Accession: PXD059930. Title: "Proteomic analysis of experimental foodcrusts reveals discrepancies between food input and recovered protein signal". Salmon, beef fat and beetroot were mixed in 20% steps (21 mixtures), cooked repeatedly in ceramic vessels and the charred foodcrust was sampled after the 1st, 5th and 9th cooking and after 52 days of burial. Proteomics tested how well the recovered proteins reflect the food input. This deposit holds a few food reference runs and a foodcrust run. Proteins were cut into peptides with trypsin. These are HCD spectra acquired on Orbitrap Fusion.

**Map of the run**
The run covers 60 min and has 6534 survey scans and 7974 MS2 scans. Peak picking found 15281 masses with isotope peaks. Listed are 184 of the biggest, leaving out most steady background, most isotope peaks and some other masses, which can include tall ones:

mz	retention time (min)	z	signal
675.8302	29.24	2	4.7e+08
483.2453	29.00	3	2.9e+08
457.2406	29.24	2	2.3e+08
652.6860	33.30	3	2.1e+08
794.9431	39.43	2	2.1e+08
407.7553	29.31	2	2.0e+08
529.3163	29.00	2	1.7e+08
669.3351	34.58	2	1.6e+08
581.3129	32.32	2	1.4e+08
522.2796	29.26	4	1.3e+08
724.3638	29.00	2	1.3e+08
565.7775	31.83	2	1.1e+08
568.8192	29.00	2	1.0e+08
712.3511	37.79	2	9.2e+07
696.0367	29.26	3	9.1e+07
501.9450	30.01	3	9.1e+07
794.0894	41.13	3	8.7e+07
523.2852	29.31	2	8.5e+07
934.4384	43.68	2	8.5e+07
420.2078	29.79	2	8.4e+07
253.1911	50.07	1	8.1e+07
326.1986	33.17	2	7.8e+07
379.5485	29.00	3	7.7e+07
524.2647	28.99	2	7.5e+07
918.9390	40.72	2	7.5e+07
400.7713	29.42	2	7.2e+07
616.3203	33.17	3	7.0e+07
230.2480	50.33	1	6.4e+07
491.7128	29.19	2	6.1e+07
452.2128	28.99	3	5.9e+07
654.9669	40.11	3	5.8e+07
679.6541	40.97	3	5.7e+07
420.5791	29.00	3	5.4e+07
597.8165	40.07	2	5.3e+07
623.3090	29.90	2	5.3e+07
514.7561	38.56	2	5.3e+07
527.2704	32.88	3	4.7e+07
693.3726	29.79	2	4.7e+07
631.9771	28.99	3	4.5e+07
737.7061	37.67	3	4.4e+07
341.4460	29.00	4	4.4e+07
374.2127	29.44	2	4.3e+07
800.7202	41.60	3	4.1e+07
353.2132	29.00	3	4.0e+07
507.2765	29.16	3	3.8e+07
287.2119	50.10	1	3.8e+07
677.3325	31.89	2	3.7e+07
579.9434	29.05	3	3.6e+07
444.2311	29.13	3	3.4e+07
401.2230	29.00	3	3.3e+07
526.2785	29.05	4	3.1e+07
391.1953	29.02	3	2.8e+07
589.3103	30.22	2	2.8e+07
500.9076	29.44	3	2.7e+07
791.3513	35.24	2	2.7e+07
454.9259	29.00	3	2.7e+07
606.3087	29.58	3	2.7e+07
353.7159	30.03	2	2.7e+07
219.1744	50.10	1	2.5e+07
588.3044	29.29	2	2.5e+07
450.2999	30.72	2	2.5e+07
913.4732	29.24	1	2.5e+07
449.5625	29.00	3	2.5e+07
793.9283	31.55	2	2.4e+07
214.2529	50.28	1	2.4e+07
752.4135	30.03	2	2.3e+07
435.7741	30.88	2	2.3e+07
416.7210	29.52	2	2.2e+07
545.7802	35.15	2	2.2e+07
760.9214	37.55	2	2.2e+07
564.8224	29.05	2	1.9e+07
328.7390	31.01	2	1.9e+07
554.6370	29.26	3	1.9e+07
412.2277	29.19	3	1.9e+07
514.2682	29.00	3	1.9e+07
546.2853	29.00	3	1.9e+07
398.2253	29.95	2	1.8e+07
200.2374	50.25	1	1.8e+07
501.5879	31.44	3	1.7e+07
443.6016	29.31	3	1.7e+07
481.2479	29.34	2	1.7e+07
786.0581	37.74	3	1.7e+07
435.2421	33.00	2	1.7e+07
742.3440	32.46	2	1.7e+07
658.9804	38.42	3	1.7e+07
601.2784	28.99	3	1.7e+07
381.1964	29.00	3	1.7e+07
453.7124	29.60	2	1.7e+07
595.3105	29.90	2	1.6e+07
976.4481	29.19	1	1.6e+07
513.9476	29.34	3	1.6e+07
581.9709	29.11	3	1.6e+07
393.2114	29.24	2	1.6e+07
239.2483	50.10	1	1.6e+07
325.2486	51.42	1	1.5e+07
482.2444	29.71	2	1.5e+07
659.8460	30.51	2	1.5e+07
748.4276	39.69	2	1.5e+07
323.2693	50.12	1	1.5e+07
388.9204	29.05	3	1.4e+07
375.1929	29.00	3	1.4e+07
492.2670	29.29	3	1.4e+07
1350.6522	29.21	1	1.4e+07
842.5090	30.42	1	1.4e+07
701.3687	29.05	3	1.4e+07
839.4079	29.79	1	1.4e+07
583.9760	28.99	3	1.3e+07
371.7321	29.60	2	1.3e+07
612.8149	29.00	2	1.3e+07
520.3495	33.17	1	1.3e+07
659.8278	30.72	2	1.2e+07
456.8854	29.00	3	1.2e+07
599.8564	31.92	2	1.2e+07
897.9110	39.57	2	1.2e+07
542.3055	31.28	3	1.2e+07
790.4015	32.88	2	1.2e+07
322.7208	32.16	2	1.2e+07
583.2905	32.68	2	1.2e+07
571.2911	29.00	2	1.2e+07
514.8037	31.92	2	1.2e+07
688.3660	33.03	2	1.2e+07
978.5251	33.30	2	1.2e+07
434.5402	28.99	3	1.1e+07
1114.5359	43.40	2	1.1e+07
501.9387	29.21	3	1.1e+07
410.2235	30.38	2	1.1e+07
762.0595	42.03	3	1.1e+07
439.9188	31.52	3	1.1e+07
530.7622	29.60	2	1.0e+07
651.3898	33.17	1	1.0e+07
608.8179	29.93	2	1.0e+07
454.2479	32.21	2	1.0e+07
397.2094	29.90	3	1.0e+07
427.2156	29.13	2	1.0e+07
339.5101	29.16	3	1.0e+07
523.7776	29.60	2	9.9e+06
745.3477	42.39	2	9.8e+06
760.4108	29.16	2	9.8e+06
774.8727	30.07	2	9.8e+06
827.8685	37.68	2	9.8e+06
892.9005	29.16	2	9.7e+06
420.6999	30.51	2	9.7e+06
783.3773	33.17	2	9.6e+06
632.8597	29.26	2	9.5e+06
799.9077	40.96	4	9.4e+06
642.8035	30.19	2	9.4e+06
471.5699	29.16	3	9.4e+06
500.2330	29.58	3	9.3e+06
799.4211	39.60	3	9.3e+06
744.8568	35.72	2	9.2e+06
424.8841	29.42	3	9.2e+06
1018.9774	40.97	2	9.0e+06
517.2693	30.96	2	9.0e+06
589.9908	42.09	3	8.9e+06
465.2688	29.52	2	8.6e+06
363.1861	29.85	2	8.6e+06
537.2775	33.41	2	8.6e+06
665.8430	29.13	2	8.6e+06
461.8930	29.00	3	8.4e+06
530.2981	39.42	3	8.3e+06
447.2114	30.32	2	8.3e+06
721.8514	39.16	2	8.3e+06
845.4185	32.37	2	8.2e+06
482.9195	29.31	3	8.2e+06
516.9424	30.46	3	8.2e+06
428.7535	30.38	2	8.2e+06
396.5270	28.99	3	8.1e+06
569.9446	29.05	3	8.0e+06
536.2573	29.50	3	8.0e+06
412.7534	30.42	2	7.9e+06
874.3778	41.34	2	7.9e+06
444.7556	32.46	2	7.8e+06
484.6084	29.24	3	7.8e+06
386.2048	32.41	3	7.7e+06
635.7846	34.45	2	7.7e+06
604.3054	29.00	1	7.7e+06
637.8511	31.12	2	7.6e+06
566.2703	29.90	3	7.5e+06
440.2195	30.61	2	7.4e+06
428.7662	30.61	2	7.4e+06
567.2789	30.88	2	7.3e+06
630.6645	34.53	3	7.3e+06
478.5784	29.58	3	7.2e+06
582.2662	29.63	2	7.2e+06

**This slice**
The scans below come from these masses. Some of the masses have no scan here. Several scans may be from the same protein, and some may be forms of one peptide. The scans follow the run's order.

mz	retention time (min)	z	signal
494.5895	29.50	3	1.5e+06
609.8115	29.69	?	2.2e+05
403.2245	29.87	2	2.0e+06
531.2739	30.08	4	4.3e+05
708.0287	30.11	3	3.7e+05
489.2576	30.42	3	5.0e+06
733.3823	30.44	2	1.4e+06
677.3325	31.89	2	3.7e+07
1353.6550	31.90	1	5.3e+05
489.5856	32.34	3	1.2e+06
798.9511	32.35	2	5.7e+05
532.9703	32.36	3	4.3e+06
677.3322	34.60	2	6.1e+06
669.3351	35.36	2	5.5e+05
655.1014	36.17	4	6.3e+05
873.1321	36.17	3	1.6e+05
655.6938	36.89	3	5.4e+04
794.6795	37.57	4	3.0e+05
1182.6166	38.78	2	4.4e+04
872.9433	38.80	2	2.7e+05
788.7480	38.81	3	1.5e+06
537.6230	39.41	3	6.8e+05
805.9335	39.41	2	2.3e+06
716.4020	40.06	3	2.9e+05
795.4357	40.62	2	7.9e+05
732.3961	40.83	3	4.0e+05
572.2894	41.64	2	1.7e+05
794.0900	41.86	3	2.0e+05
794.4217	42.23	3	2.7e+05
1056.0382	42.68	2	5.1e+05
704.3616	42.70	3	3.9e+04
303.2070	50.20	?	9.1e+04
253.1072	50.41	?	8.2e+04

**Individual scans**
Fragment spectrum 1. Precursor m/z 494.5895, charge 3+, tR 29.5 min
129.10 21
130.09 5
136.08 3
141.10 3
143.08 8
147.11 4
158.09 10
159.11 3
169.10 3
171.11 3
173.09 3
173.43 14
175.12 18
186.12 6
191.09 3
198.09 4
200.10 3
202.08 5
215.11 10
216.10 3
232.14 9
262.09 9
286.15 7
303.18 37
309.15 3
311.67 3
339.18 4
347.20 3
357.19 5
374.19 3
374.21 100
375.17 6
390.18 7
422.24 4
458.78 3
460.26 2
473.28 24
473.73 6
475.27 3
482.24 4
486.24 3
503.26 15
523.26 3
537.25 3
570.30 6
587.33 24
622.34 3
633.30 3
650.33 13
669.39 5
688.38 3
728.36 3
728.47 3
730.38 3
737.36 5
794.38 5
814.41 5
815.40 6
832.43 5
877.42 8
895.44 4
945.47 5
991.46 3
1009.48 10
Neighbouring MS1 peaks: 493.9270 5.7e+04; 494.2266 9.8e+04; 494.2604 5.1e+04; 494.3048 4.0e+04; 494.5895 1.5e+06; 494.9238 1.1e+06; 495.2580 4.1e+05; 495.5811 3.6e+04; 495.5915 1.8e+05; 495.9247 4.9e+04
Peptide call: KNM(ox)LFSGTNVAAGR (99%)
Annotated peaks:
| m/z | ion |
|---|---|
| 143.08 | int(AA) |
| 158.09 | y(1)-NH3+ |
| 171.11 | int(VA) |
| 175.12 | y(1)+ |
| 198.09 | int(TN-H2O) |
| 200.10 | int(AAG) |
| 215.11 | y(2)-NH3+ |
| 216.10 | int(TN) |
| 232.14 | y(2)+ |
| 262.09 | int(NM(ox)) |
| 286.15 | y(3)-NH3+ |
| 303.18 | y(3)+ |
| 357.19 | y(4)-NH3+ |
| 374.21 | y(4)+ |
| 375.17 | int(NM(ox)L) |
| 390.18 | b(3)+ |
| 473.28 | y(5)+ |
| 475.27 | a(4)+ |
| 486.24 | b(4)-NH3+ |
| 503.26 | b(4)+ |
| 570.30 | y(6)-NH3+ |
| 587.33 | y(6)+ |
| 622.34 | a(5)+ |
| 633.30 | b(5)-NH3+ |
| 650.33 | b(5)+ |
| 688.38 | y(7)+ |
| 728.36 | y(8)-NH3+ |
| 737.36 | b(6)+ |
| 794.38 | b(7)+ |
| 814.41 | y(9)-H2O+ |
| 815.40 | y(9)-NH3+ |
| 832.43 | y(9)+ |
| 877.42 | b(8)-H2O+ |
| 895.44 | b(8)+ |
| 991.46 | b(9)-H2O+ |
| 1009.48 | b(9)+ |

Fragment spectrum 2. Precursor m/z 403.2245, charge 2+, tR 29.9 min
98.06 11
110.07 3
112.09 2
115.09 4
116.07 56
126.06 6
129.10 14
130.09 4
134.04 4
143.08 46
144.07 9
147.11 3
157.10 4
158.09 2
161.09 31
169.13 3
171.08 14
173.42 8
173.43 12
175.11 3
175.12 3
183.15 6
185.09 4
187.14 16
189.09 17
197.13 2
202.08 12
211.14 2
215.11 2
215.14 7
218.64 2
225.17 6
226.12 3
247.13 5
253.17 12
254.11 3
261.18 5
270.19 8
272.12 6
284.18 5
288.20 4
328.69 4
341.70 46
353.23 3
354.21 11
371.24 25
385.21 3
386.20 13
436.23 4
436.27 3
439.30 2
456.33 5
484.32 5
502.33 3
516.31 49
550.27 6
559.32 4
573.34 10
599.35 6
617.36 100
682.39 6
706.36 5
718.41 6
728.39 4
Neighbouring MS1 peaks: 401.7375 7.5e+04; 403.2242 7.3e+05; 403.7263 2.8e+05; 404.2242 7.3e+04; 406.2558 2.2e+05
Peptide call: STTLRID (98%)
Annotated peaks:
| m/z | ion |
|---|---|
| 112.09 | Imm-R-NH3 |
| 134.04 | y(1)+ |
| 161.09 | a(2)+ |
| 171.08 | b(2)-H2O+ |
| 189.09 | b(2)+ |
| 247.13 | y(2)+ |
| 272.12 | b(3)-H2O+ |
| 353.23 | int(TLR-H2O) |
| 371.24 | int(TLR) |
| 386.20 | y(3)-NH3+ |
| 484.32 | int(TLRI) |
| 516.31 | y(4)+ |
| 559.32 | b(5)+ |
| 599.35 | y(5)-H2O+ |
| 617.36 | y(5)+ |
| 718.41 | y(6)+ |

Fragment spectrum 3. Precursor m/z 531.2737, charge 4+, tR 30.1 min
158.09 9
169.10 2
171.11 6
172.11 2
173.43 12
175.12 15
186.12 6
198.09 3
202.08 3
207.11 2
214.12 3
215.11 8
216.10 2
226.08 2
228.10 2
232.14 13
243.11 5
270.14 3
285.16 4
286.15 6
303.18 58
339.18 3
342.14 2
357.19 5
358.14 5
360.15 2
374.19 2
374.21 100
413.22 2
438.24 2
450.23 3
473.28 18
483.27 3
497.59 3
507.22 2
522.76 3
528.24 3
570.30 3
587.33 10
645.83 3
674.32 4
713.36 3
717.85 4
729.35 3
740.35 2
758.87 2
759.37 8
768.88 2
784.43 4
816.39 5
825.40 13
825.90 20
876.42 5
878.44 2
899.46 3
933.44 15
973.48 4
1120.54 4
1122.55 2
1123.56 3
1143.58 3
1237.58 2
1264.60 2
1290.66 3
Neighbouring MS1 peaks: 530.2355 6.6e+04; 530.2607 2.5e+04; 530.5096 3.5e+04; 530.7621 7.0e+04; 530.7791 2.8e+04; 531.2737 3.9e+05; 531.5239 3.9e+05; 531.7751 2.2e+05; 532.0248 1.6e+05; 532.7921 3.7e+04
Against scan 1, this peptide measures about 640.32 Da heavier. Recurring here: scan 1's y(1)+, y(2)+, y(3)+, y(4)+, y(5)+ and y(6)+. Moved by the same mass: scan 1's b(4)+ to 1143.58 (b(10)+ here), b(5)+ to 1290.66 (b(11)+ here).
Peptide call: AVNQDKKN(deam)MLFSGTNVAAGR (98%)
Annotated peaks:
| m/z | ion |
|---|---|
| 158.09 | y(1)-NH3+ |
| 171.11 | b(2)+ |
| 175.12 | y(1)+ |
| 186.12 | int(VN-CO) |
| 198.09 | int(TN-H2O) |
| 214.12 | int(VN) |
| 215.11 | y(2)-NH3+ |
| 216.10 | int(TN) |
| 232.14 | y(2)+ |
| 243.11 | int(NQ) |
| 285.16 | b(3)+ |
| 286.15 | y(3)-NH3+ |
| 303.18 | y(3)+ |
| 357.19 | y(4)-NH3+ |
| 358.14 | int(NQD) |
| 374.21 | y(4)+ |
| 413.22 | b(4)+ |
| 450.23 | b(8)++ |
| 473.28 | y(5)+ |
| 528.24 | b(5)+ |
| 570.30 | y(6)-NH3+ |
| 587.33 | y(6)+ |
| 645.83 | b(11)++ |
| 717.85 | b(13)++ |
| 759.37 | b(14)-H2O++ |
| 784.43 | b(7)+ |
| 816.39 | b(15)-H2O++ |
| 825.40 | b(15)++ |
| 825.90 | b(15)++ M+1 |
| 899.46 | b(8)+ |
| 1143.58 | b(10)+ |
| 1290.66 | b(11)+ |

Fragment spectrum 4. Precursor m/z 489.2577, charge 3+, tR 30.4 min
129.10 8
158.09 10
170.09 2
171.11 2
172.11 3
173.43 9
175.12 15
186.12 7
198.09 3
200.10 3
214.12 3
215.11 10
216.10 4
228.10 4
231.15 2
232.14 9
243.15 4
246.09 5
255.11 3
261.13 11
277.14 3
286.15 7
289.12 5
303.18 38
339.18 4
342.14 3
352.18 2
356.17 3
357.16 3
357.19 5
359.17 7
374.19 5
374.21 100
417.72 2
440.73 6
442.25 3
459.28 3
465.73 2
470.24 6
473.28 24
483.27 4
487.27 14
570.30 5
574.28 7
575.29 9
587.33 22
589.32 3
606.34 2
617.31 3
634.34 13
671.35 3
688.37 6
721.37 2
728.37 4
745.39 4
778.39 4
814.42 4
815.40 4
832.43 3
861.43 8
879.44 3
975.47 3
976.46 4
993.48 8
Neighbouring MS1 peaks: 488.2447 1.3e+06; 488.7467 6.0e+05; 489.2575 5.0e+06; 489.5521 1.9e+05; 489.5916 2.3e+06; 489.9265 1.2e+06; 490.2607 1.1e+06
Relative to scan 1, this peptide measures about 16.00 Da lighter. Shared peaks include scan 1's y(1)+, y(2)+, y(3)+, y(4)+, y(5)+, y(6)+, y(7)+ and y(9)+. Shifted by that mass: that scan's b(3)+ to 374.19, b(4)+ to 487.27, b(5)+ to 634.34, b(6)+ to 721.37, b(7)+ to 778.39.
Peptide call: KNMLFSGTNVAAGR (99%)
Annotated peaks:
| m/z | ion |
|---|---|
| 158.09 | y(1)-NH3+ |
| 171.11 | int(VA) |
| 175.12 | y(1)+ |
| 186.12 | int(NV-CO) |
| 198.09 | int(TN-H2O) |
| 200.10 | int(AAG) |
| 214.12 | int(NV) |
| 215.11 | y(2)-NH3+ |
| 216.10 | int(TN) |
| 232.14 | y(2)+ |
| 243.15 | b(2)+ |
| 246.09 | int(NM) |
| 286.15 | y(3)-NH3+ |
| 303.18 | y(3)+ |
| 352.18 | b(6)-H2O++ |
| 356.17 | b(3)-H2O+ |
| 357.16 | b(3)-NH3+ |
| 357.19 | y(4)-NH3+ |
| 359.17 | int(NML) |
| 374.19 | b(3)+ |
| 374.21 | y(4)+ |
| 459.28 | a(4)+ |
| 470.24 | b(4)-NH3+ |
| 473.28 | y(5)+ |
| 487.27 | b(4)+ |
| 570.30 | y(6)-NH3+ |
| 587.33 | y(6)+ |
| 606.34 | a(5)+ |
| 617.31 | b(5)-NH3+ |
| 634.34 | b(5)+ |
| 671.35 | y(7)-NH3+ |
| 688.37 | y(7)+ |
| 721.37 | b(6)+ |
| 728.37 | y(8)-NH3+ |
| 745.39 | y(8)+ |
| 778.39 | b(7)+ |
| 814.42 | y(9)-H2O+ |
| 815.40 | y(9)-NH3+ |
| 832.43 | y(9)+ |
| 861.43 | b(8)-H2O+ |
| 879.44 | b(8)+ |
| 975.47 | b(9)-H2O+ |
| 976.46 | b(9)-NH3+ |
| 993.48 | b(9)+ |

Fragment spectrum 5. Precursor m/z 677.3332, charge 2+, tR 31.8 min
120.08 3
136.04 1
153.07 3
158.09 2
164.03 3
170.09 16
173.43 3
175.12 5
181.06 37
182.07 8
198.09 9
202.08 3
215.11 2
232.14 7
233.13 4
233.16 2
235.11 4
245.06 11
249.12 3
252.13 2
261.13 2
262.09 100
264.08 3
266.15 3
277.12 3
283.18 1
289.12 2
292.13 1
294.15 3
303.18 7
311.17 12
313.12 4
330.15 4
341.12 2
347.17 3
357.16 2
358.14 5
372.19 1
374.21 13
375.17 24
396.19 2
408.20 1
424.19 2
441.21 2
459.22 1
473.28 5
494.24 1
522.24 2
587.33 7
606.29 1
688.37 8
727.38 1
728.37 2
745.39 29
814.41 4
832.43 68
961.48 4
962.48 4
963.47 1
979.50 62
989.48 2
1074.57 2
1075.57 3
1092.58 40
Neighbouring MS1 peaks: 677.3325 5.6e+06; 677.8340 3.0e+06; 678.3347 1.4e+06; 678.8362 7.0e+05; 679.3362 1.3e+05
Relative to scan 1, this peptide measures about 128.09 Da lighter. Shared peaks include scan 1's y(1)+, y(2)+, y(3)+, y(4)+, y(5)+, y(6)+, y(7)+ and y(9)+. Shifted by that mass: that scan's b(3)+ to 262.09 (b(2)+ here), b(4)+ to 375.17 (b(3)+ here), b(5)+ to 522.24 (b(4)+ here).
Peptide call: NM(ox)LFSGTNVAAGR (99%)
Annotated peaks:
| m/z | ion |
|---|---|
| 120.08 | Imm-F |
| 158.09 | y(1)-NH3+ |
| 175.12 | y(1)+ |
| 198.09 | b(2)-CH4SO+ |
| 215.11 | y(2)-NH3+ |
| 232.14 | y(2)+ |
| 233.13 | int(M(ox)L-CO) |
| 235.11 | int(FS) |
| 245.06 | b(2)-NH3+ |
| 261.13 | int(M(ox)L) |
| 262.09 | b(2)+ |
| 292.13 | int(FSG) |
| 303.18 | y(3)+ |
| 311.17 | b(3)-CH4SO+ |
| 347.17 | a(3)+ |
| 357.16 | b(3)-H2O+ |
| 358.14 | b(3)-NH3+ |
| 372.19 | int(GTNV) |
| 374.21 | y(4)+ |
| 375.17 | b(3)+ |
| 408.20 | int(M(ox)LF) |
| 473.28 | y(5)+ |
| 494.24 | a(4)+ |
| 522.24 | b(4)+ |
| 587.33 | y(6)+ |
| 688.37 | y(7)+ |
| 727.38 | y(8)-H2O+ |
| 728.37 | y(8)-NH3+ |
| 745.39 | y(8)+ |
| 814.41 | y(9)-H2O+ |
| 832.43 | y(9)+ |
| 961.48 | y(10)-H2O+ |
| 962.48 | y(10)-H2O+ M+1 |
| 979.50 | y(10)+ |
| 1074.57 | y(11)-H2O+ |
| 1075.57 | y(11)-H2O+ M+1 |
| 1092.58 | y(11)+ |

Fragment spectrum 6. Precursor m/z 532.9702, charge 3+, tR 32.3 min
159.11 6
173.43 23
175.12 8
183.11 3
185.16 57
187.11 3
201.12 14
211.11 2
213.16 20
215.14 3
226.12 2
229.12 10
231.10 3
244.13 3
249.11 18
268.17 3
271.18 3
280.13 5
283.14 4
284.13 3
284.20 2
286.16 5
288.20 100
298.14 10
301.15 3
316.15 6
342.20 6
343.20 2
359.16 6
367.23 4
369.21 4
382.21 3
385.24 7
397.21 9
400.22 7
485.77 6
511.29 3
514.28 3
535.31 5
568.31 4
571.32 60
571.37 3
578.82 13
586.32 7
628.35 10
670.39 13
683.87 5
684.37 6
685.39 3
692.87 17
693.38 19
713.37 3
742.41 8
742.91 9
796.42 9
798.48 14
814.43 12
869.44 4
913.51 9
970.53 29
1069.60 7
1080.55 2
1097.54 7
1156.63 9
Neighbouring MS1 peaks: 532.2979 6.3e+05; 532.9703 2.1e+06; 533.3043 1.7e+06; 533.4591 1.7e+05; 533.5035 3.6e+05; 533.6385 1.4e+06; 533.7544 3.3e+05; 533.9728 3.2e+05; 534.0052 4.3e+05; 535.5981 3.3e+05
Peptide call: IVEVSVGDKVPADIR (99%)
Annotated peaks:
| m/z | ion |
|---|---|
| 159.11 | int(VS-CO) |
| 175.12 | y(1)+ |
| 185.16 | a(2)+ |
| 187.11 | int(VS) |
| 201.12 | int(VE-CO) |
| 211.11 | int(VE-H2O) |
| 213.16 | b(2)+ |
| 229.12 | int(VE) |
| 244.13 | int(DK) |
| 268.17 | int(VPA) |
| 271.18 | y(2)-NH3+ |
| 284.13 | int(PAD) |
| 286.16 | y(5)++ |
| 288.20 | y(2)+ |
| 298.14 | int(EVS-H2O) |
| 301.15 | int(GDK) |
| 316.15 | int(EVS) |
| 342.20 | b(3)+ |
| 343.20 | int(DKV) |
| 359.16 | int(SVGD) |
| 397.21 | int(PADI) |
| 400.22 | int(VGDK) |
| 485.77 | y(9)++ |
| 535.31 | y(10)++ |
| 571.32 | y(5)+ |
| 578.82 | y(11)++ |
| 628.35 | y(12)++ |
| 670.39 | y(6)+ |
| 683.87 | y(13)-H2O++ |
| 684.37 | y(13)-H2O++ M+1 |
| 692.87 | y(13)++ |
| 693.38 | y(13)++ M+1 |
| 742.41 | y(14)++ |
| 742.91 | y(14)++ M+1 |
| 798.48 | y(7)+ |
| 913.51 | y(8)+ |
| 970.53 | y(9)+ |
| 1069.60 | y(10)+ |
| 1156.63 | y(11)+ |

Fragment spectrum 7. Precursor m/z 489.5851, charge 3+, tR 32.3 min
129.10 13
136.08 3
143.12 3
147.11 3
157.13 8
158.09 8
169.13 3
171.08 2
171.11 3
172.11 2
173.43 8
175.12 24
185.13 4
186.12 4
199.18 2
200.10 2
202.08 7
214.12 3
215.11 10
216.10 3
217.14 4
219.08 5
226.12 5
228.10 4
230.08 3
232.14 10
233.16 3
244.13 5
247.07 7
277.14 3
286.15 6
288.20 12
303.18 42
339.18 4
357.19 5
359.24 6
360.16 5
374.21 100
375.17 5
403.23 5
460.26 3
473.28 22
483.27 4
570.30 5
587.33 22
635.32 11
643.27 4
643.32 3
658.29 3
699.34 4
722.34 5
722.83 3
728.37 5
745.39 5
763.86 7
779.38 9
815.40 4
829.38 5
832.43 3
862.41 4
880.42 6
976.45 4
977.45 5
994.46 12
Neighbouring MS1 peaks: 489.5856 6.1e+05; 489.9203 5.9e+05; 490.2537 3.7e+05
Against scan 4, the neutral mass is about 0.98 Da heavier. Shared peaks include scan 4's y(1)+, y(2)+, y(3)+, y(4)+, y(5)+, y(6)+, y(8)+ and y(9)+. Moved by the same mass: that scan's b(2)+ to 244.13, b(3)+ to 375.17, b(5)+ to 635.32, b(7)+ to 779.38, b(8)+ to 880.42.
Peptide call: KN(deam)MLFSGTNVAAGR (99%)
Annotated peaks:
| m/z | ion |
|---|---|
| 143.12 | int(VA-CO) |
| 158.09 | y(1)-NH3+ |
| 171.11 | int(VA) |
| 175.12 | y(1)+ |
| 186.12 | int(NV-CO) |
| 200.10 | int(AAG) |
| 214.12 | int(NV) |
| 215.11 | y(2)-NH3+ |
| 216.10 | int(TN) |
| 219.08 | int(N(deam)M-CO) |
| 226.12 | b(2)-H2O+ |
| 232.14 | y(2)+ |
| 244.13 | b(2)+ |
| 247.07 | int(N(deam)M) |
| 286.15 | y(3)-NH3+ |
| 303.18 | y(3)+ |
| 357.19 | y(4)-NH3+ |
| 360.16 | int(N(deam)ML) |
| 374.21 | y(4)+ |
| 375.17 | b(3)+ |
| 473.28 | y(5)+ |
| 570.30 | y(6)-NH3+ |
| 587.33 | y(6)+ |
| 635.32 | b(5)+ |
| 728.37 | y(8)-NH3+ |
| 745.39 | y(8)+ |
| 779.38 | b(7)+ |
| 815.40 | y(9)-NH3+ |
| 832.43 | y(9)+ |
| 862.41 | b(8)-H2O+ |
| 880.42 | b(8)+ |
| 976.45 | b(9)-H2O+ |
| 977.45 | b(9)-NH3+ |
| 994.46 | b(9)+ |

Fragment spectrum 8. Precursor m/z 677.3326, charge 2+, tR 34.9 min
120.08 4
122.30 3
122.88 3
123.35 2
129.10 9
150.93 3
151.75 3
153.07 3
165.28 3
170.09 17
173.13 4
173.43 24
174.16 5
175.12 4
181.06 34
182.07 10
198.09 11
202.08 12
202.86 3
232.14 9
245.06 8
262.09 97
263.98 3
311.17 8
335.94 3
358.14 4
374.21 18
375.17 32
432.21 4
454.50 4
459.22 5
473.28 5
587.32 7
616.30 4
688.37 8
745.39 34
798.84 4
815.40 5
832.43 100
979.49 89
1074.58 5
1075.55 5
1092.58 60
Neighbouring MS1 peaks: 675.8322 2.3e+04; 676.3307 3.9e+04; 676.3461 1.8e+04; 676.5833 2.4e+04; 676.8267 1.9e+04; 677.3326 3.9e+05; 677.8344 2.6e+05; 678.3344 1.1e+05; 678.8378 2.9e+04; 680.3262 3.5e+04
The same precursor as scan 5, but 3 min later. Shared peaks include that scan's y(4)+, y(5)+, y(6)+, y(7)+, y(8)+, y(9)+, y(10)+ and y(11)+.
Peptide call: NM(ox)LFSGTNVAAGR (99%)
Annotated peaks:
| m/z | ion |
|---|---|
| 120.08 | Imm-F |
| 175.12 | y(1)+ |
| 198.09 | b(2)-CH4SO+ |
| 232.14 | y(2)+ |
| 245.06 | b(2)-NH3+ |
| 262.09 | b(2)+ |
| 311.17 | b(3)-CH4SO+ |
| 358.14 | b(3)-NH3+ |
| 374.21 | y(4)+ |
| 375.17 | b(3)+ |
| 473.28 | y(5)+ |
| 587.32 | y(6)+ |
| 688.37 | y(7)+ |
| 745.39 | y(8)+ |
| 815.40 | y(9)-NH3+ |
| 832.43 | y(9)+ |
| 979.49 | y(10)+ |
| 1074.58 | y(11)-H2O+ |
| 1075.55 | y(11)-NH3+ |
| 1092.58 | y(11)+ |

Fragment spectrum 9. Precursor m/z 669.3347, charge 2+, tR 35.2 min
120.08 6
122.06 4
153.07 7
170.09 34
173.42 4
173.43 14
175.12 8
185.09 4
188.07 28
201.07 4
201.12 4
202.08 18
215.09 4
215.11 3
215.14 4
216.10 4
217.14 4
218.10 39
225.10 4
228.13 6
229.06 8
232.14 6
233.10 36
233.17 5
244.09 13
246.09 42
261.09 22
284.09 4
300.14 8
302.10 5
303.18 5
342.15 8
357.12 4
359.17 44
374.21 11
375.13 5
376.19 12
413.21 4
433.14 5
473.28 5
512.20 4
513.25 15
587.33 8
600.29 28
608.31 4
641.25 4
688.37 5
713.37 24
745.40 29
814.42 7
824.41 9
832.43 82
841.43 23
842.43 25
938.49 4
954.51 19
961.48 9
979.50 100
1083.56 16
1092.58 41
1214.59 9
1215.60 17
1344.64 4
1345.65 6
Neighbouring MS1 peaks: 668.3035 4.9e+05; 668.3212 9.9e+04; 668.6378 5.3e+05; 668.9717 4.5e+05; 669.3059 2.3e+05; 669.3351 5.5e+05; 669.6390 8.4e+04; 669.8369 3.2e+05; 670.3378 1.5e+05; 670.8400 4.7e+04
Compared with scan 8, the neutral mass is about 16.00 Da lighter. Shared peaks include that scan's y(4)+, y(5)+, y(6)+, y(7)+, y(8)+, y(9)+, y(10)+ and y(11)+. Shifted by that mass: scan 8's b(2)+ to 246.09, b(3)+ to 359.17.
Peptide call: NMLFSGTNVAAGR (99%)
Annotated peaks:
| m/z | ion |
|---|---|
| 120.08 | Imm-F |
| 175.12 | y(1)+ |
| 215.11 | y(2)-NH3+ |
| 216.10 | int(TN) |
| 218.10 | a(2)+ |
| 229.06 | b(2)-NH3+ |
| 232.14 | y(2)+ |
| 246.09 | b(2)+ |
| 303.18 | y(3)+ |
| 342.15 | b(3)-NH3+ |
| 359.17 | b(3)+ |
| 374.21 | y(4)+ |
| 473.28 | y(5)+ |
| 587.33 | y(6)+ |
| 688.37 | y(7)+ |
| 745.40 | y(8)+ |
| 814.42 | y(9)-H2O+ |
| 832.43 | y(9)+ |
| 961.48 | y(10)-H2O+ |
| 979.50 | y(10)+ |
| 1092.58 | y(11)+ |
Probable co-eluting peptide: MEGDLNEMEIQLSHSNR, 3+, precursor 668.30. Ions: b(2)+ 261.09, y(3)+ 376.19, b(4)+ 433.14, y(4)+ 513.25, y(5)+ 600.29, y(6)+ 713.37, y(7)+ 841.43, y(8)+ 954.51, y(9)+ 1083.56, y(10)+ 1214.59

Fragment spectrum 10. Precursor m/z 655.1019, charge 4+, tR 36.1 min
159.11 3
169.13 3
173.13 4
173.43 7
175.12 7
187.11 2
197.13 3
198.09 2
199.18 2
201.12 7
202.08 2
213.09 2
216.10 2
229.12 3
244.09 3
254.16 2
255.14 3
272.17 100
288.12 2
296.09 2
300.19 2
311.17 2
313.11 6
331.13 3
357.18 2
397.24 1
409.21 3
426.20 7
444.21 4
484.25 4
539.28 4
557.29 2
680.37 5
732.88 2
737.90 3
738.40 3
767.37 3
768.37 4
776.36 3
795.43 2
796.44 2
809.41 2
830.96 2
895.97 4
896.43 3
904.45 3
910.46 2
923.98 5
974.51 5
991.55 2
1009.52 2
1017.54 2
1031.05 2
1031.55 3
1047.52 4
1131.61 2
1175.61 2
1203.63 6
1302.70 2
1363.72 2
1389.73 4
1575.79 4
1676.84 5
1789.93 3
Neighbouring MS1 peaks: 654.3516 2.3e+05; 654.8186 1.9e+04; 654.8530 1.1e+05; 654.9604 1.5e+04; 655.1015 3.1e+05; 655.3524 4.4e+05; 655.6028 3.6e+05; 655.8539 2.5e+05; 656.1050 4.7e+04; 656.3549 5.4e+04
Peptide call: IDQSILTGESVSVIKHTEPVPDPR (99%)
Annotated peaks:
| m/z | ion |
|---|---|
| 159.11 | int(SV-CO) |
| 169.13 | int(PV-CO) |
| 175.12 | y(1)+ |
| 187.11 | int(SV) |
| 197.13 | int(PV) |
| 198.09 | int(QS-H2O) |
| 201.12 | a(2)+ |
| 213.09 | int(PD) |
| 216.10 | int(QS) |
| 229.12 | b(2)+ |
| 244.09 | int(DQ) |
| 254.16 | y(2)-H2O+ |
| 255.14 | y(2)-NH3+ |
| 272.17 | y(2)+ |
| 288.12 | int(TGE) |
| 300.19 | int(SVI) |
| 313.11 | int(DQS-H2O) |
| 331.13 | int(DQS) |
| 357.18 | b(3)+ |
| 409.21 | int(PVPD) |
| 426.20 | b(4)-H2O+ |
| 444.21 | b(4)+ |
| 484.25 | y(4)+ |
| 539.28 | b(5)-H2O+ |
| 557.29 | b(5)+ |
| 680.37 | y(6)+ |
| 737.90 | y(13)++ |
| 738.40 | y(13)++ M+1 |
| 809.41 | y(7)+ |
| 830.96 | y(15)++ |
| 910.46 | y(8)+ |
| 923.98 | y(17)++ |
| 974.51 | y(18)++ |
| 1009.52 | b(19)-NH3++ |
| 1031.05 | y(19)++ |
| 1031.55 | y(19)++ M+1 |
| 1047.52 | y(9)+ |
| 1175.61 | y(10)+ |
| 1789.93 | y(16)+ |

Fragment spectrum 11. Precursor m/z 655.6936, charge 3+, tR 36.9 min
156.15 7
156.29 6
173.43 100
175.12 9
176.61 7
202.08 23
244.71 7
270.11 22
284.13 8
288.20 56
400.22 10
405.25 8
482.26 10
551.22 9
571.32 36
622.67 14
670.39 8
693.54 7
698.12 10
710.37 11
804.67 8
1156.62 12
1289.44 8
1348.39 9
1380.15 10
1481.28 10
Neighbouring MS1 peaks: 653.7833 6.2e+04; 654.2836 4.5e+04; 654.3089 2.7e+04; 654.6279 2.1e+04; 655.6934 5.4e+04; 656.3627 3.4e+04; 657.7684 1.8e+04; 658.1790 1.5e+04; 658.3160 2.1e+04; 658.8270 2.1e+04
Relative to scan 6, the neutral mass is about 368.17 Da heavier. The peaks in common include that scan's y(1)+, y(2)+, y(5)+, y(6)+ and y(11)+. Moved by the same mass: scan 6's b(3)+ to 710.37 (b(7)+ here).
Peptide call: VPGDIVEVSVGDKVPADIR (90%)
Annotated peaks:
| m/z | ion |
|---|---|
| 175.12 | y(1)+ |
| 270.11 | int(PGD) |
| 284.13 | int(PAD) |
| 288.20 | y(2)+ |
| 400.22 | int(VGDK) |
| 482.26 | b(5)+ |
| 571.32 | y(5)+ |
| 622.67 | y(18)+++ |
| 670.39 | y(6)+ |
| 710.37 | b(7)+ |
| 1156.62 | y(11)+ |

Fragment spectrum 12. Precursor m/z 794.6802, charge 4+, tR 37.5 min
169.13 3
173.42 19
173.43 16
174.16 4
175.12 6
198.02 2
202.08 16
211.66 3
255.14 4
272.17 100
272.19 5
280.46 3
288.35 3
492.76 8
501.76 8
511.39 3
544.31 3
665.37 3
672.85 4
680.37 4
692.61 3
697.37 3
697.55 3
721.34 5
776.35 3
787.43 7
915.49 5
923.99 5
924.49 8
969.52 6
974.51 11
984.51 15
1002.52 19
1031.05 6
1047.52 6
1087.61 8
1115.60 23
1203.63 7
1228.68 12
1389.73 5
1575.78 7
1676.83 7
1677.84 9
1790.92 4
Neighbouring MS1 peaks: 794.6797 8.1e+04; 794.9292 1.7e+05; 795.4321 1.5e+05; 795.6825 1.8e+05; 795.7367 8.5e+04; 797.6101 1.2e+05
Compared with scan 10, this peptide measures about 558.31 Da heavier. Shared peaks include scan 10's y(1)+, y(2)+, y(6)+, y(9)+, y(17)++, y(18)++ and y(19)++. Shifted by that mass: that scan's b(2)+ to 787.43 (b(7)+ here), b(3)+ to 915.49 (b(8)+ here), b(4)+ to 1002.52 (b(9)+ here), b(5)+ to 1115.60 (b(10)+ here).
Peptide call: STTLRIDQSILTGESVSVIKHTEPVPDPR (90%)
Annotated peaks:
| m/z | ion |
|---|---|
| 175.12 | y(1)+ |
| 255.14 | y(2)-NH3+ |
| 272.17 | y(2)+ |
| 492.76 | b(9)-H2O++ |
| 501.76 | b(9)++ |
| 665.37 | b(12)++ |
| 680.37 | y(6)+ |
| 787.43 | b(7)+ |
| 915.49 | b(8)+ |
| 923.99 | y(17)++ |
| 924.49 | y(17)++ M+1 |
| 974.51 | y(18)++ |
| 984.51 | b(9)-H2O+ |
| 1002.52 | b(9)+ |
| 1031.05 | y(19)++ |
| 1047.52 | y(9)+ |
| 1087.61 | a(10)+ |
| 1115.60 | b(10)+ |
| 1228.68 | b(11)+ |

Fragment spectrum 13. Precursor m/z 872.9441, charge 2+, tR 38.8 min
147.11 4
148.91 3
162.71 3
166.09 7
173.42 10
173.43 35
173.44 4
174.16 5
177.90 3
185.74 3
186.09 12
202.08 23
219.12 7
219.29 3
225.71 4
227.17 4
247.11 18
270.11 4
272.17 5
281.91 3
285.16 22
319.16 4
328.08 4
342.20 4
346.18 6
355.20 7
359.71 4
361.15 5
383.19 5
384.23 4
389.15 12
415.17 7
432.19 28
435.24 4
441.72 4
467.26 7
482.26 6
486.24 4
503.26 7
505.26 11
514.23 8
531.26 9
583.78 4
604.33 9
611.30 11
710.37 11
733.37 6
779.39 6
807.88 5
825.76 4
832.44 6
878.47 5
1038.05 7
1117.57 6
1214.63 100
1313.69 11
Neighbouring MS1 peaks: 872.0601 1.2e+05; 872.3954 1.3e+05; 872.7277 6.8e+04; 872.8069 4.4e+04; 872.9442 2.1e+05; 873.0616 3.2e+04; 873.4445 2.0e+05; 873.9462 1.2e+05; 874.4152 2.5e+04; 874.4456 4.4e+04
Peptide call: ANVM(ox)VPGDIVEVSVGDK (99%)
Annotated peaks:
| m/z | ion |
|---|---|
| 147.11 | y(1)+ |
| 186.09 | b(2)+ |
| 219.12 | int(VM(ox)-CO) |
| 247.11 | int(VM(ox)) |
| 270.11 | int(PGD) |
| 285.16 | b(3)+ |
| 319.16 | y(3)+ |
| 342.20 | int(IVE) |
| 346.18 | int(VM(ox)V) |
| 361.15 | int(NVM(ox)) |
| 383.19 | int(PGDI) |
| 415.17 | b(4)-NH3+ |
| 432.19 | b(4)+ |
| 467.26 | b(5)-CH4SO+ |
| 482.26 | int(PGDIV) |
| 503.26 | a(5)+ |
| 505.26 | y(5)+ |
| 514.23 | b(5)-NH3+ |
| 531.26 | b(5)+ |
| 604.33 | y(6)+ |
| 611.30 | int(PGDIVE) |
| 733.37 | y(7)+ |
| 832.44 | y(8)+ |
| 1117.57 | y(11)+ |
| 1214.63 | y(12)+ |
| 1313.69 | y(13)+ |

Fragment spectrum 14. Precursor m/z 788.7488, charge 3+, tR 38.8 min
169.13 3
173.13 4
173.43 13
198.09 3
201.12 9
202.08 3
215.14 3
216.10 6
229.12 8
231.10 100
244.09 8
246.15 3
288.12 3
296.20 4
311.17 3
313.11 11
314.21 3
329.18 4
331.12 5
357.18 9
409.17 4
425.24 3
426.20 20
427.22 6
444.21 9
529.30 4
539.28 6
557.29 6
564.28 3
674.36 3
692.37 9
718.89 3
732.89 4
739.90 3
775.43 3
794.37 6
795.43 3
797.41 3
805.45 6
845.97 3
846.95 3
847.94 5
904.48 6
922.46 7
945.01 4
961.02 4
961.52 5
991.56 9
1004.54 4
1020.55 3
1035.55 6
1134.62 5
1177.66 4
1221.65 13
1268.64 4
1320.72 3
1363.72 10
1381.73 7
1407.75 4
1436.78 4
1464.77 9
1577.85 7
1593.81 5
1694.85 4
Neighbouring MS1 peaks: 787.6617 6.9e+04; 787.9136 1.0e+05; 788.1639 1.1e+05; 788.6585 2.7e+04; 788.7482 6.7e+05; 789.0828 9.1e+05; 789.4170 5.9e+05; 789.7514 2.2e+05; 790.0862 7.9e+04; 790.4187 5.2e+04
Relative to scan 10, this peptide measures about 253.15 Da lighter. Shared peaks include that scan's b(2)+, b(3)+, b(4)+ and b(5)+. Shifted by that mass, divided by the ion's charge: that scan's y(4)+ to 231.10 (y(2)+ here), y(6)+ to 427.22 (y(4)+ here), y(9)+ to 794.37 (y(7)+ here), y(10)+ to 922.46 (y(8)+ here), y(17)++ to 797.41 (y(15)++ here).
Peptide call: IDQSILTGESVSVIKHTEPVPD (98%)
Annotated peaks:
| m/z | ion |
|---|---|
| 198.09 | int(QS-H2O) |
| 201.12 | a(2)+ |
| 215.14 | int(LT) |
| 216.10 | int(QS) |
| 229.12 | b(2)+ |
| 231.10 | y(2)+ |
| 244.09 | int(DQ) |
| 288.12 | int(TGE) |
| 296.20 | int(SIL-H2O) |
| 313.11 | int(DQS-H2O) |
| 314.21 | int(SIL) |
| 329.18 | a(3)+ |
| 331.12 | int(DQS) |
| 357.18 | b(3)+ |
| 426.20 | b(4)-H2O+ |
| 427.22 | y(4)+ |
| 444.21 | b(4)+ |
| 529.30 | a(5)+ |
| 539.28 | b(5)-H2O+ |
| 557.29 | b(5)+ |
| 794.37 | y(7)+ |
| 797.41 | y(15)++ |
| 847.94 | y(16)++ |
| 904.48 | y(17)++ |
| 922.46 | y(8)+ |
| 961.02 | y(18)++ |
| 961.52 | y(18)++ M+1 |
| 1004.54 | y(19)++ |
| 1035.55 | y(9)+ |
| 1134.62 | y(10)+ |
| 1221.65 | y(11)+ |
| 1320.72 | y(12)+ |
| 1407.75 | y(13)+ |
| 1593.81 | y(15)+ |
| 1694.85 | y(16)+ |

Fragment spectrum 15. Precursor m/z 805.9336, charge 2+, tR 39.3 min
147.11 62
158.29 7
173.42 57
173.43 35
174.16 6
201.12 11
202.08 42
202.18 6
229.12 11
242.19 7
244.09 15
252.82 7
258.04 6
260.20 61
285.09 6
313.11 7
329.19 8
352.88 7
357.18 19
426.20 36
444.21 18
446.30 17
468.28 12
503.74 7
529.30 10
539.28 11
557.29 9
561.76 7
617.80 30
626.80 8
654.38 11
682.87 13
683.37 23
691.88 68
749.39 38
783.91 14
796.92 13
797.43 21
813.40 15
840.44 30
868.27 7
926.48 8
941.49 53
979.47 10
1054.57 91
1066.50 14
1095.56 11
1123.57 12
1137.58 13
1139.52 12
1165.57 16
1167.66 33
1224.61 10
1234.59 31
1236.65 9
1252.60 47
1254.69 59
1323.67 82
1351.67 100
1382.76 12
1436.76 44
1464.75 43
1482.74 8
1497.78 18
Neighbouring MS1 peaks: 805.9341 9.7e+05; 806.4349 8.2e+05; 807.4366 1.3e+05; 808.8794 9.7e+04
Against scan 14, the neutral mass is about 753.37 Da lighter. Shared peaks include scan 14's b(2)+, b(3)+, b(4)+ and b(5)+. Shifted by that mass: scan 14's y(15)+ to 840.44 (y(8)+ here), y(16)+ to 941.49 (y(9)+ here).
Peptide call: IDQSILTGESVSVIK + a sodium ion in place of a proton (+21.982 Da) (site open) (90%)
Annotated peaks:
| m/z | ion |
|---|---|
| 147.11 | y(1)+ |
| 201.12 | a(2)+ |
| 229.12 | b(2)+ |
| 242.19 | y(2)-H2O+ |
| 244.09 | int(DQ) |
| 260.20 | y(2)+ |
| 329.19 | a(3)+ |
| 357.18 | b(3)+ |
| 426.20 | b(4)-H2O+ |
| 444.21 | b(4)+ |
| 446.30 | y(4)+ |
| 529.30 | a(5)+ |
| 539.28 | b(5)-H2O+ |
| 557.29 | b(5)+ |
| 682.87 | y(13)-H2O++ |
| 683.37 | y(13)-NH3++ |
| 691.88 | y(13)++ |
| 749.39 | y(14)++ |
| 796.92 | parent-H2O++ |
| 797.43 | parent-NH3++ |
| 840.44 | y(8)+ |
| 941.49 | y(9)+ |
| 979.47 | b(9)+ |
| 1054.57 | y(10)+ |
| 1066.50 | b(10)+ |
| 1137.58 | a(11)+ |
| 1165.57 | b(11)+ |
| 1167.66 | y(11)+ |
| 1224.61 | a(12)+ |
| 1234.59 | b(12)-H2O+ |
| 1252.60 | b(12)+ |
| 1254.69 | y(12)+ |
| 1323.67 | a(13)+ |
| 1351.67 | b(13)+ |
| 1382.76 | y(13)+ |
| 1436.76 | a(14)+ |
| 1464.75 | b(14)+ |
| 1497.78 | y(14)+ |

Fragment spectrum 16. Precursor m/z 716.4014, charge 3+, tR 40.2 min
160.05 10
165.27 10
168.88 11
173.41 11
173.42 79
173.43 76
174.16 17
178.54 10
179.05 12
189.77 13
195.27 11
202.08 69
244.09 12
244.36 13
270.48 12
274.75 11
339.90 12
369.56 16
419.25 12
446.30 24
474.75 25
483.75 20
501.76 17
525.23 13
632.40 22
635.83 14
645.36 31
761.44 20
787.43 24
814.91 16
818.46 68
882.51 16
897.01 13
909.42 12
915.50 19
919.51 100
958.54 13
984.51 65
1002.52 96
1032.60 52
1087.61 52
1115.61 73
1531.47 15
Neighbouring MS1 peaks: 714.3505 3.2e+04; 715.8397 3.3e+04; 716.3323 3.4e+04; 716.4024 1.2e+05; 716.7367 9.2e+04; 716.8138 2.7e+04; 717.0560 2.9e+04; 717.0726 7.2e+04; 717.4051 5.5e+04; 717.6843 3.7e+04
Compared with scan 12, this peptide measures about 1028.51 Da lighter. The peaks in common include that scan's b(7)+, b(8)+, b(9)+, b(9)++ and b(10)+.
Peptide call: STTLRIDQSILTGESVSVIK (90%)
Annotated peaks:
| m/z | ion |
|---|---|
| 244.09 | int(DQ) |
| 446.30 | y(4)+ |
| 501.76 | b(9)++ |
| 632.40 | y(6)+ |
| 761.44 | y(7)+ |
| 787.43 | b(7)+ |
| 818.46 | y(8)+ |
| 915.50 | b(8)+ |
| 919.51 | y(9)+ |
| 984.51 | b(9)-H2O+ |
| 1002.52 | b(9)+ |
| 1032.60 | y(10)+ |
| 1087.61 | a(10)+ |
| 1115.61 | b(10)+ |

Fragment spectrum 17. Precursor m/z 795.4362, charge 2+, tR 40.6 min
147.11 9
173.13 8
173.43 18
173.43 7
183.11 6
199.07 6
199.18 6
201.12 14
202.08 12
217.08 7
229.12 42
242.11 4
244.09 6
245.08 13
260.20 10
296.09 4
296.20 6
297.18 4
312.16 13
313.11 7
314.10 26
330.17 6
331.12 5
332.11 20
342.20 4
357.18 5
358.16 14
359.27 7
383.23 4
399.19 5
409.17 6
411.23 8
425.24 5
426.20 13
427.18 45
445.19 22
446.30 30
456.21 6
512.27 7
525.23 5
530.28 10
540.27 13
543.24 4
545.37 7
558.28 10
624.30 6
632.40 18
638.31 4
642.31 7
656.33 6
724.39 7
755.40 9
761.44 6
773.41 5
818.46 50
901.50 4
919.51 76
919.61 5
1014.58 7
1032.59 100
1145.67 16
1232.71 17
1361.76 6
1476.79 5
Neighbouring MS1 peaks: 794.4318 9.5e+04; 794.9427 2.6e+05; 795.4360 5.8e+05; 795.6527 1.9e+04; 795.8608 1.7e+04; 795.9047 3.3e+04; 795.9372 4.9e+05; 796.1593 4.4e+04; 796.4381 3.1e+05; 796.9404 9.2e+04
Compared with scan 15, the neutral mass is about 20.99 Da lighter. Shared peaks include that scan's b(2)+, y(1)+, y(2)+ and y(4)+. Moved by the same mass: scan 15's y(13)+ to 1361.76, y(14)+ to 1476.79.
Peptide call: IDQ(deam)SILTGESVSVIK (99%)
Annotated peaks:
| m/z | ion |
|---|---|
| 147.11 | y(1)+ |
| 199.07 | int(Q(deam)S-H2O) |
| 201.12 | a(2)+ |
| 217.08 | int(Q(deam)S) |
| 229.12 | b(2)+ |
| 245.08 | int(DQ(deam)) |
| 260.20 | y(2)+ |
| 314.10 | int(DQ(deam)S-H2O) |
| 330.17 | a(3)+ |
| 332.11 | int(DQ(deam)S) |
| 358.16 | b(3)+ |
| 359.27 | y(3)+ |
| 427.18 | b(4)-H2O+ |
| 445.19 | b(4)+ |
| 446.30 | y(4)+ |
| 530.28 | a(5)+ |
| 540.27 | b(5)-H2O+ |
| 545.37 | y(5)+ |
| 558.28 | b(5)+ |
| 632.40 | y(6)+ |
| 761.44 | y(7)+ |
| 818.46 | y(8)+ |
| 901.50 | y(9)-H2O+ |
| 919.51 | y(9)+ |
| 1014.58 | y(10)-H2O+ |
| 1032.59 | y(10)+ |
| 1145.67 | y(11)+ |
| 1232.71 | y(12)+ |
| 1361.76 | y(13)+ |
| 1476.79 | y(14)+ |

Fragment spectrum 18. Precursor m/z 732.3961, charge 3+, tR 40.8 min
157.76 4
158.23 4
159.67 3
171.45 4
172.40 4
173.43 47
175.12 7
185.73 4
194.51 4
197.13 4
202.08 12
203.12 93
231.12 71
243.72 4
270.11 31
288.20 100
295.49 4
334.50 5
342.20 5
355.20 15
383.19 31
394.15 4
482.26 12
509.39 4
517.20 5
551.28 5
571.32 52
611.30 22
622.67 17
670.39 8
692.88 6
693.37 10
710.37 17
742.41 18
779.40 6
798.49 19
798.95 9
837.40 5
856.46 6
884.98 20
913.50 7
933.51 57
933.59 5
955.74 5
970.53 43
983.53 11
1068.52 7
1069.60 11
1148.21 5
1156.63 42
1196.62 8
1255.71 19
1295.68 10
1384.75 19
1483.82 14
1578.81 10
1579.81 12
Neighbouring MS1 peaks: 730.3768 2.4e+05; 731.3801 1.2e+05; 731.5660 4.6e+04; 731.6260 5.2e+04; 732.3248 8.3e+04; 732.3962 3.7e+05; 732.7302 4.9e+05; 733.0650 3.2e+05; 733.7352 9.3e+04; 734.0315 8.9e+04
Compared with scan 11, this peptide measures about 230.11 Da heavier. The peaks in common include scan 11's y(1)+, y(2)+, y(5)+, y(6)+, y(11)+ and y(18)+++.
Peptide call: VMVPGDIVEVSVGDKVPADIR (99%)
Annotated peaks:
| m/z | ion |
|---|---|
| 175.12 | y(1)+ |
| 197.13 | int(VP) |
| 203.12 | a(2)+ |
| 231.12 | b(2)+ |
| 270.11 | int(PGD) |
| 288.20 | y(2)+ |
| 342.20 | int(IVE) |
| 383.19 | int(PGDI) |
| 482.26 | int(PGDIV) |
| 571.32 | y(5)+ |
| 611.30 | int(PGDIVE) |
| 622.67 | y(18)+++ |
| 670.39 | y(6)+ |
| 692.88 | y(13)++ |
| 693.37 | y(13)++ M+1 |
| 742.41 | y(14)++ |
| 798.49 | y(7)+ |
| 798.95 | y(15)++ |
| 856.46 | y(16)++ |
| 884.98 | y(17)++ |
| 913.50 | y(8)+ |
| 933.51 | y(18)++ |
| 970.53 | y(9)+ |
| 1069.60 | y(10)+ |
| 1156.63 | y(11)+ |
| 1255.71 | y(12)+ |
| 1384.75 | y(13)+ |
| 1483.82 | y(14)+ |

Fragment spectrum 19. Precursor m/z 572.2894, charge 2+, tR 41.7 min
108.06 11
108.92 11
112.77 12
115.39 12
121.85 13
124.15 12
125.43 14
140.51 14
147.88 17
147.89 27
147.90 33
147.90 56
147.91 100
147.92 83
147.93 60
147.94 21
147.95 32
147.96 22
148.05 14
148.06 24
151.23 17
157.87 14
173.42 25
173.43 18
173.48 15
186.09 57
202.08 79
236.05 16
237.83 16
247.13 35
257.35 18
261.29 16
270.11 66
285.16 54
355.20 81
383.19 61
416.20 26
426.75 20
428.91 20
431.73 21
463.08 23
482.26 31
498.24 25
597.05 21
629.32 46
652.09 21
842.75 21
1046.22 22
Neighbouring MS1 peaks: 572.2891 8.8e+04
Peptide call: ANVMVPGDIVE (99%)
Annotated peaks:
| m/z | ion |
|---|---|
| 148.06 | y(1)+ |
| 186.09 | b(2)+ |
| 247.13 | y(2)+ |
| 285.16 | b(3)+ |
| 416.20 | b(4)+ |
| 498.24 | b(5)-NH3+ |
| 629.32 | y(6)+ |

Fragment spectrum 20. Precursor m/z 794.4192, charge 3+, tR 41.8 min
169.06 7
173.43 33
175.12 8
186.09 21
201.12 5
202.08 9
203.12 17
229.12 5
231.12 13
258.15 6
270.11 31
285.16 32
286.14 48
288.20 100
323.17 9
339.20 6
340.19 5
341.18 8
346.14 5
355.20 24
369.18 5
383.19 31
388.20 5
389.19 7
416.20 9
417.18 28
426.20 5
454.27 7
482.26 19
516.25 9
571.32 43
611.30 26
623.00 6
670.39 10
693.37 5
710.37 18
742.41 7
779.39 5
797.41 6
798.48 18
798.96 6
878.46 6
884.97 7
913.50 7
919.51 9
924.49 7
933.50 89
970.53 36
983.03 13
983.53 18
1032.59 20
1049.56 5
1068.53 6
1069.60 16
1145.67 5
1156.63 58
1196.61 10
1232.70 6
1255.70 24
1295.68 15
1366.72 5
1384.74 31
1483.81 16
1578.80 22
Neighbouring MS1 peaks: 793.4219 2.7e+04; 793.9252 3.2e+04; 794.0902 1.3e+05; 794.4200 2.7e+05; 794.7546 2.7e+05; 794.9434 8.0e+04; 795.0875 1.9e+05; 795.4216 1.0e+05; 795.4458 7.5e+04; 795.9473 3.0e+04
Peptide call: unidentified

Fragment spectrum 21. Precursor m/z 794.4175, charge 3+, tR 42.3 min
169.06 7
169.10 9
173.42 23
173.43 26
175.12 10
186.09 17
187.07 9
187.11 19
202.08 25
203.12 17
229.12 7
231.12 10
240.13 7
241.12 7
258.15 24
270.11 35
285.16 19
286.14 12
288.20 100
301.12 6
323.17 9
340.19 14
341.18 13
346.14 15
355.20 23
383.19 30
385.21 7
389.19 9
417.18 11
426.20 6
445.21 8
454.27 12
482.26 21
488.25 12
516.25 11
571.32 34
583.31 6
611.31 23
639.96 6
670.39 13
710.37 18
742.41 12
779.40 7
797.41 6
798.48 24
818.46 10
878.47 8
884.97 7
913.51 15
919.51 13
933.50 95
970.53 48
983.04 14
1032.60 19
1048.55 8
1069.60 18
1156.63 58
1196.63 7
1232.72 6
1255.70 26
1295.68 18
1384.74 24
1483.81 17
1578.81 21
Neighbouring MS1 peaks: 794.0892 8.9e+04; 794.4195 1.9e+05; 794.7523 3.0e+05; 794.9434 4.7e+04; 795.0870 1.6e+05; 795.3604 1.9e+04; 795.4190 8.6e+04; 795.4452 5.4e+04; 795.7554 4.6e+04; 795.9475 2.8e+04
Compared with scan 18, the neutral mass is about 186.06 Da heavier. The peaks in common include scan 18's y(10)+, y(11)+, y(12)+, y(13)+, y(14)+, y(14)++, y(17)++ and y(18)++. Shifted by that mass: that scan's b(2)+ to 417.18 (b(4)+ here).
Peptide call: AN(deam)VMVPGDIVEVSVGDKVPADIR (90%)
Annotated peaks:
| m/z | ion |
|---|---|
| 169.06 | b(2)-H2O+ |
| 169.10 | int(PA) |
| 175.12 | y(1)+ |
| 187.07 | b(2)+ |
| 187.11 | int(VS) |
| 203.12 | int(VM-CO) |
| 229.12 | int(DI) |
| 231.12 | int(VM) |
| 258.15 | a(3)+ |
| 270.11 | int(PGD) |
| 286.14 | b(3)+ |
| 288.20 | y(2)+ |
| 346.14 | int(N(deam)VM) |
| 383.19 | int(PGDI) |
| 385.21 | int(GDIV) |
| 389.19 | a(4)+ |
| 417.18 | b(4)+ |
| 445.21 | int(N(deam)VMV) |
| 482.26 | int(PGDIV) |
| 488.25 | a(5)+ |
| 516.25 | b(5)+ |
| 571.32 | y(5)+ |
| 611.31 | int(PGDIVE) |
| 670.39 | y(6)+ |
| 742.41 | y(14)++ |
| 798.48 | y(7)+ |
| 884.97 | y(17)++ |
| 913.51 | y(8)+ |
| 933.50 | y(18)++ |
| 970.53 | y(9)+ |
| 983.04 | y(19)++ |
| 1048.55 | y(20)++ |
| 1069.60 | y(10)+ |
| 1156.63 | y(11)+ |
| 1255.70 | y(12)+ |
| 1384.74 | y(13)+ |
| 1483.81 | y(14)+ |

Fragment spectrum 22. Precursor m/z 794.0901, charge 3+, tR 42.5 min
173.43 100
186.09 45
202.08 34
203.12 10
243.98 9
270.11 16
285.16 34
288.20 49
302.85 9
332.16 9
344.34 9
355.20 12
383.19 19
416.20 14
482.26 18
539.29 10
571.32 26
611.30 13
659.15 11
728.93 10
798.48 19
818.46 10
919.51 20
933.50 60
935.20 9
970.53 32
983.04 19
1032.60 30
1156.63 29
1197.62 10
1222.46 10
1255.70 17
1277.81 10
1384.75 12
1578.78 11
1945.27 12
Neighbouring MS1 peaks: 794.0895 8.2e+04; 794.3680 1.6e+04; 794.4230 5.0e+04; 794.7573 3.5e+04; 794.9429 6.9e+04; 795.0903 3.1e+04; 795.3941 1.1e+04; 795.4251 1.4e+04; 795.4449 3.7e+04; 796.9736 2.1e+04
Relative to scan 21, this peptide measures about 0.98 Da lighter. Shared peaks include that scan's y(5)+, y(7)+, y(9)+, y(11)+, y(12)+, y(13)+, y(18)++ and y(19)++. Shifted by that mass: scan 21's b(2)+ to 186.09, b(3)+ to 285.16, b(4)+ to 416.20.
Peptide call: ANVMVPGDIVEVSVGDKVPADIR (99%)
Annotated peaks:
| m/z | ion |
|---|---|
| 186.09 | b(2)+ |
| 270.11 | int(PGD) |
| 285.16 | b(3)+ |
| 288.20 | y(2)+ |
| 383.19 | int(PGDI) |
| 416.20 | b(4)+ |
| 482.26 | int(PGDIV) |
| 571.32 | y(5)+ |
| 611.30 | int(PGDIVE) |
| 798.48 | y(7)+ |
| 933.50 | y(18)++ |
| 970.53 | y(9)+ |
| 983.04 | y(19)++ |
| 1156.63 | y(11)+ |
| 1255.70 | y(12)+ |
| 1384.75 | y(13)+ |

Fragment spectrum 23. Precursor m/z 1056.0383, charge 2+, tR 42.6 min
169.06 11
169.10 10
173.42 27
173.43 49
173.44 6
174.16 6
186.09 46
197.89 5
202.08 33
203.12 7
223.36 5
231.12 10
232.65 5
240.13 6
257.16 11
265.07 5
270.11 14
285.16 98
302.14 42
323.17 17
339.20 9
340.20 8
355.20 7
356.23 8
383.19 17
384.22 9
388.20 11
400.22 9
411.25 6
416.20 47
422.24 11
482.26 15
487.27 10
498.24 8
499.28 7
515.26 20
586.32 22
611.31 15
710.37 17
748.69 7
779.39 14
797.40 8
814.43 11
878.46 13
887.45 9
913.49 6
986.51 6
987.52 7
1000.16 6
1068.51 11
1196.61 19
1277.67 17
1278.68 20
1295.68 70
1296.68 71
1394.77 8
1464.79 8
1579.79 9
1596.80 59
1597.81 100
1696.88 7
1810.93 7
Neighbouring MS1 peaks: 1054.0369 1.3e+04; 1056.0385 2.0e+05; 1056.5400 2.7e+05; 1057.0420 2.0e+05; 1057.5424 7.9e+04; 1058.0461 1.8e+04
Relative to scan 22, the neutral mass is about 269.19 Da lighter. Shared peaks include scan 22's b(2)+, b(3)+ and b(4)+. Moved by the same mass: scan 22's y(5)+ to 302.14 (y(3)+ here), y(11)+ to 887.45 (y(9)+ here), y(12)+ to 986.51 (y(10)+ here).
Peptide call: ANVMVPGDIVEVSVGDKVPAD (85%) / something unlisted (15%)
Annotated peaks:
| m/z | ion |
|---|---|
| 169.06 | b(2)-NH3+ |
| 186.09 | b(2)+ |
| 257.16 | a(3)+ |
| 270.11 | int(PGD) |
| 285.16 | b(3)+ |
| 302.14 | y(3)+ |
| 383.19 | y(4)-H2O+ |
| 388.20 | a(4)+ |
| 400.22 | int(VGDK) |
| 416.20 | b(4)+ |
| 482.26 | int(PGDIV) |
| 487.27 | a(5)+ |
| 498.24 | b(5)-NH3+ |
| 515.26 | b(5)+ |
| 611.31 | int(PGDIVE) |
| 887.45 | y(9)+ |
| 986.51 | y(10)+ |
| 987.52 | y(10)+ M+1 |
| 1196.61 | y(12)-H2O+ |
| 1579.79 | y(16)-NH3+ |
| 1596.80 | y(16)+ |
| 1597.81 | y(16)+ M+1 |

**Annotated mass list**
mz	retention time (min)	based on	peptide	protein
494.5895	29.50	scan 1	KNM(ox)LFSGTNVAAGR	atp2a1l
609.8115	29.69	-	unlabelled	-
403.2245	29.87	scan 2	STTLRID	atp2a1l
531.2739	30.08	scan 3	AVNQDKKN(deam)MLFSGTNVAAGR	atp2a1l
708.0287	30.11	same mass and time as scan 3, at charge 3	AVNQDKKN(deam)MLFSGTNVAAGR	atp2a1l
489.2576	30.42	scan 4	KNMLFSGTNVAAGR	atp2a1l
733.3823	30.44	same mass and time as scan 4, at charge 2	KNMLFSGTNVAAGR	atp2a1l
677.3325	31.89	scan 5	NM(ox)LFSGTNVAAGR	atp2a1l
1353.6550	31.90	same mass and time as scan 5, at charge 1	NM(ox)LFSGTNVAAGR	atp2a1l
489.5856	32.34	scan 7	KN(deam)MLFSGTNVAAGR	atp2a1l
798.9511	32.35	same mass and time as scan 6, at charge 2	IVEVSVGDKVPADIR	atp2a1l
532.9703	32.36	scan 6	IVEVSVGDKVPADIR	atp2a1l
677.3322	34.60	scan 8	NM(ox)LFSGTNVAAGR	atp2a1l
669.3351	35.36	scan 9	NMLFSGTNVAAGR	atp2a1l
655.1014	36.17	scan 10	IDQSILTGESVSVIKHTEPVPDPR	atp2a1l
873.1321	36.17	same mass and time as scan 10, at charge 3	IDQSILTGESVSVIKHTEPVPDPR	atp2a1l
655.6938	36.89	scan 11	VPGDIVEVSVGDKVPADIR	atp2a1l
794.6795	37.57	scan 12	STTLRIDQSILTGESVSVIKHTEPVPDPR	atp2a1l
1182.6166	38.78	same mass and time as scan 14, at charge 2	IDQSILTGESVSVIKHTEPVPD	atp2a1l
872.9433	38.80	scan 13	ANVM(ox)VPGDIVEVSVGDK	atp2a1l
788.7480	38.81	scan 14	IDQSILTGESVSVIKHTEPVPD	atp2a1l
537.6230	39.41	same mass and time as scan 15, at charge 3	IDQSILTGESVSVIK, carrying a sodium ion in place of a proton (+21.982 Da) at an undetermined site	atp2a1l
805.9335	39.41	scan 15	IDQSILTGESVSVIK with a sodium ion in place of a proton (+21.982 Da); the site is not settled	atp2a1l
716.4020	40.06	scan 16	STTLRIDQSILTGESVSVIK	atp2a1l
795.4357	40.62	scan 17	IDQ(deam)SILTGESVSVIK	atp2a1l
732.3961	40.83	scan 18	VMVPGDIVEVSVGDKVPADIR	atp2a1l
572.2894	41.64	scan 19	ANVMVPGDIVE	atp2a1l
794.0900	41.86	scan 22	ANVMVPGDIVEVSVGDKVPADIR	atp2a1l
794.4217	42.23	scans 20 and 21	AN(deam)VMVPGDIVEVSVGDKVPADIR	atp2a1l
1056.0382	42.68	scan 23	ANVMVPGDIVEVSVGDKVPAD	atp2a1l
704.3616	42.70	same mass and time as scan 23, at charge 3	ANVMVPGDIVEVSVGDKVPAD	atp2a1l
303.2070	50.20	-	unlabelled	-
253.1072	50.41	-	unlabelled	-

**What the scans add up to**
- Scans 1, 2, 3, 4, 5, 6, 7, 8, 9, 10, 11, 12, 13, 14, 15, 16, 17, 18, 19, 21, 22 and 23: 16 peptides of Calcium-transporting ATPase (atp2a1l, A0A1S3NFL1, Salmo salar). These scans cover residues 142-164 and 170-218 of its 993 residues.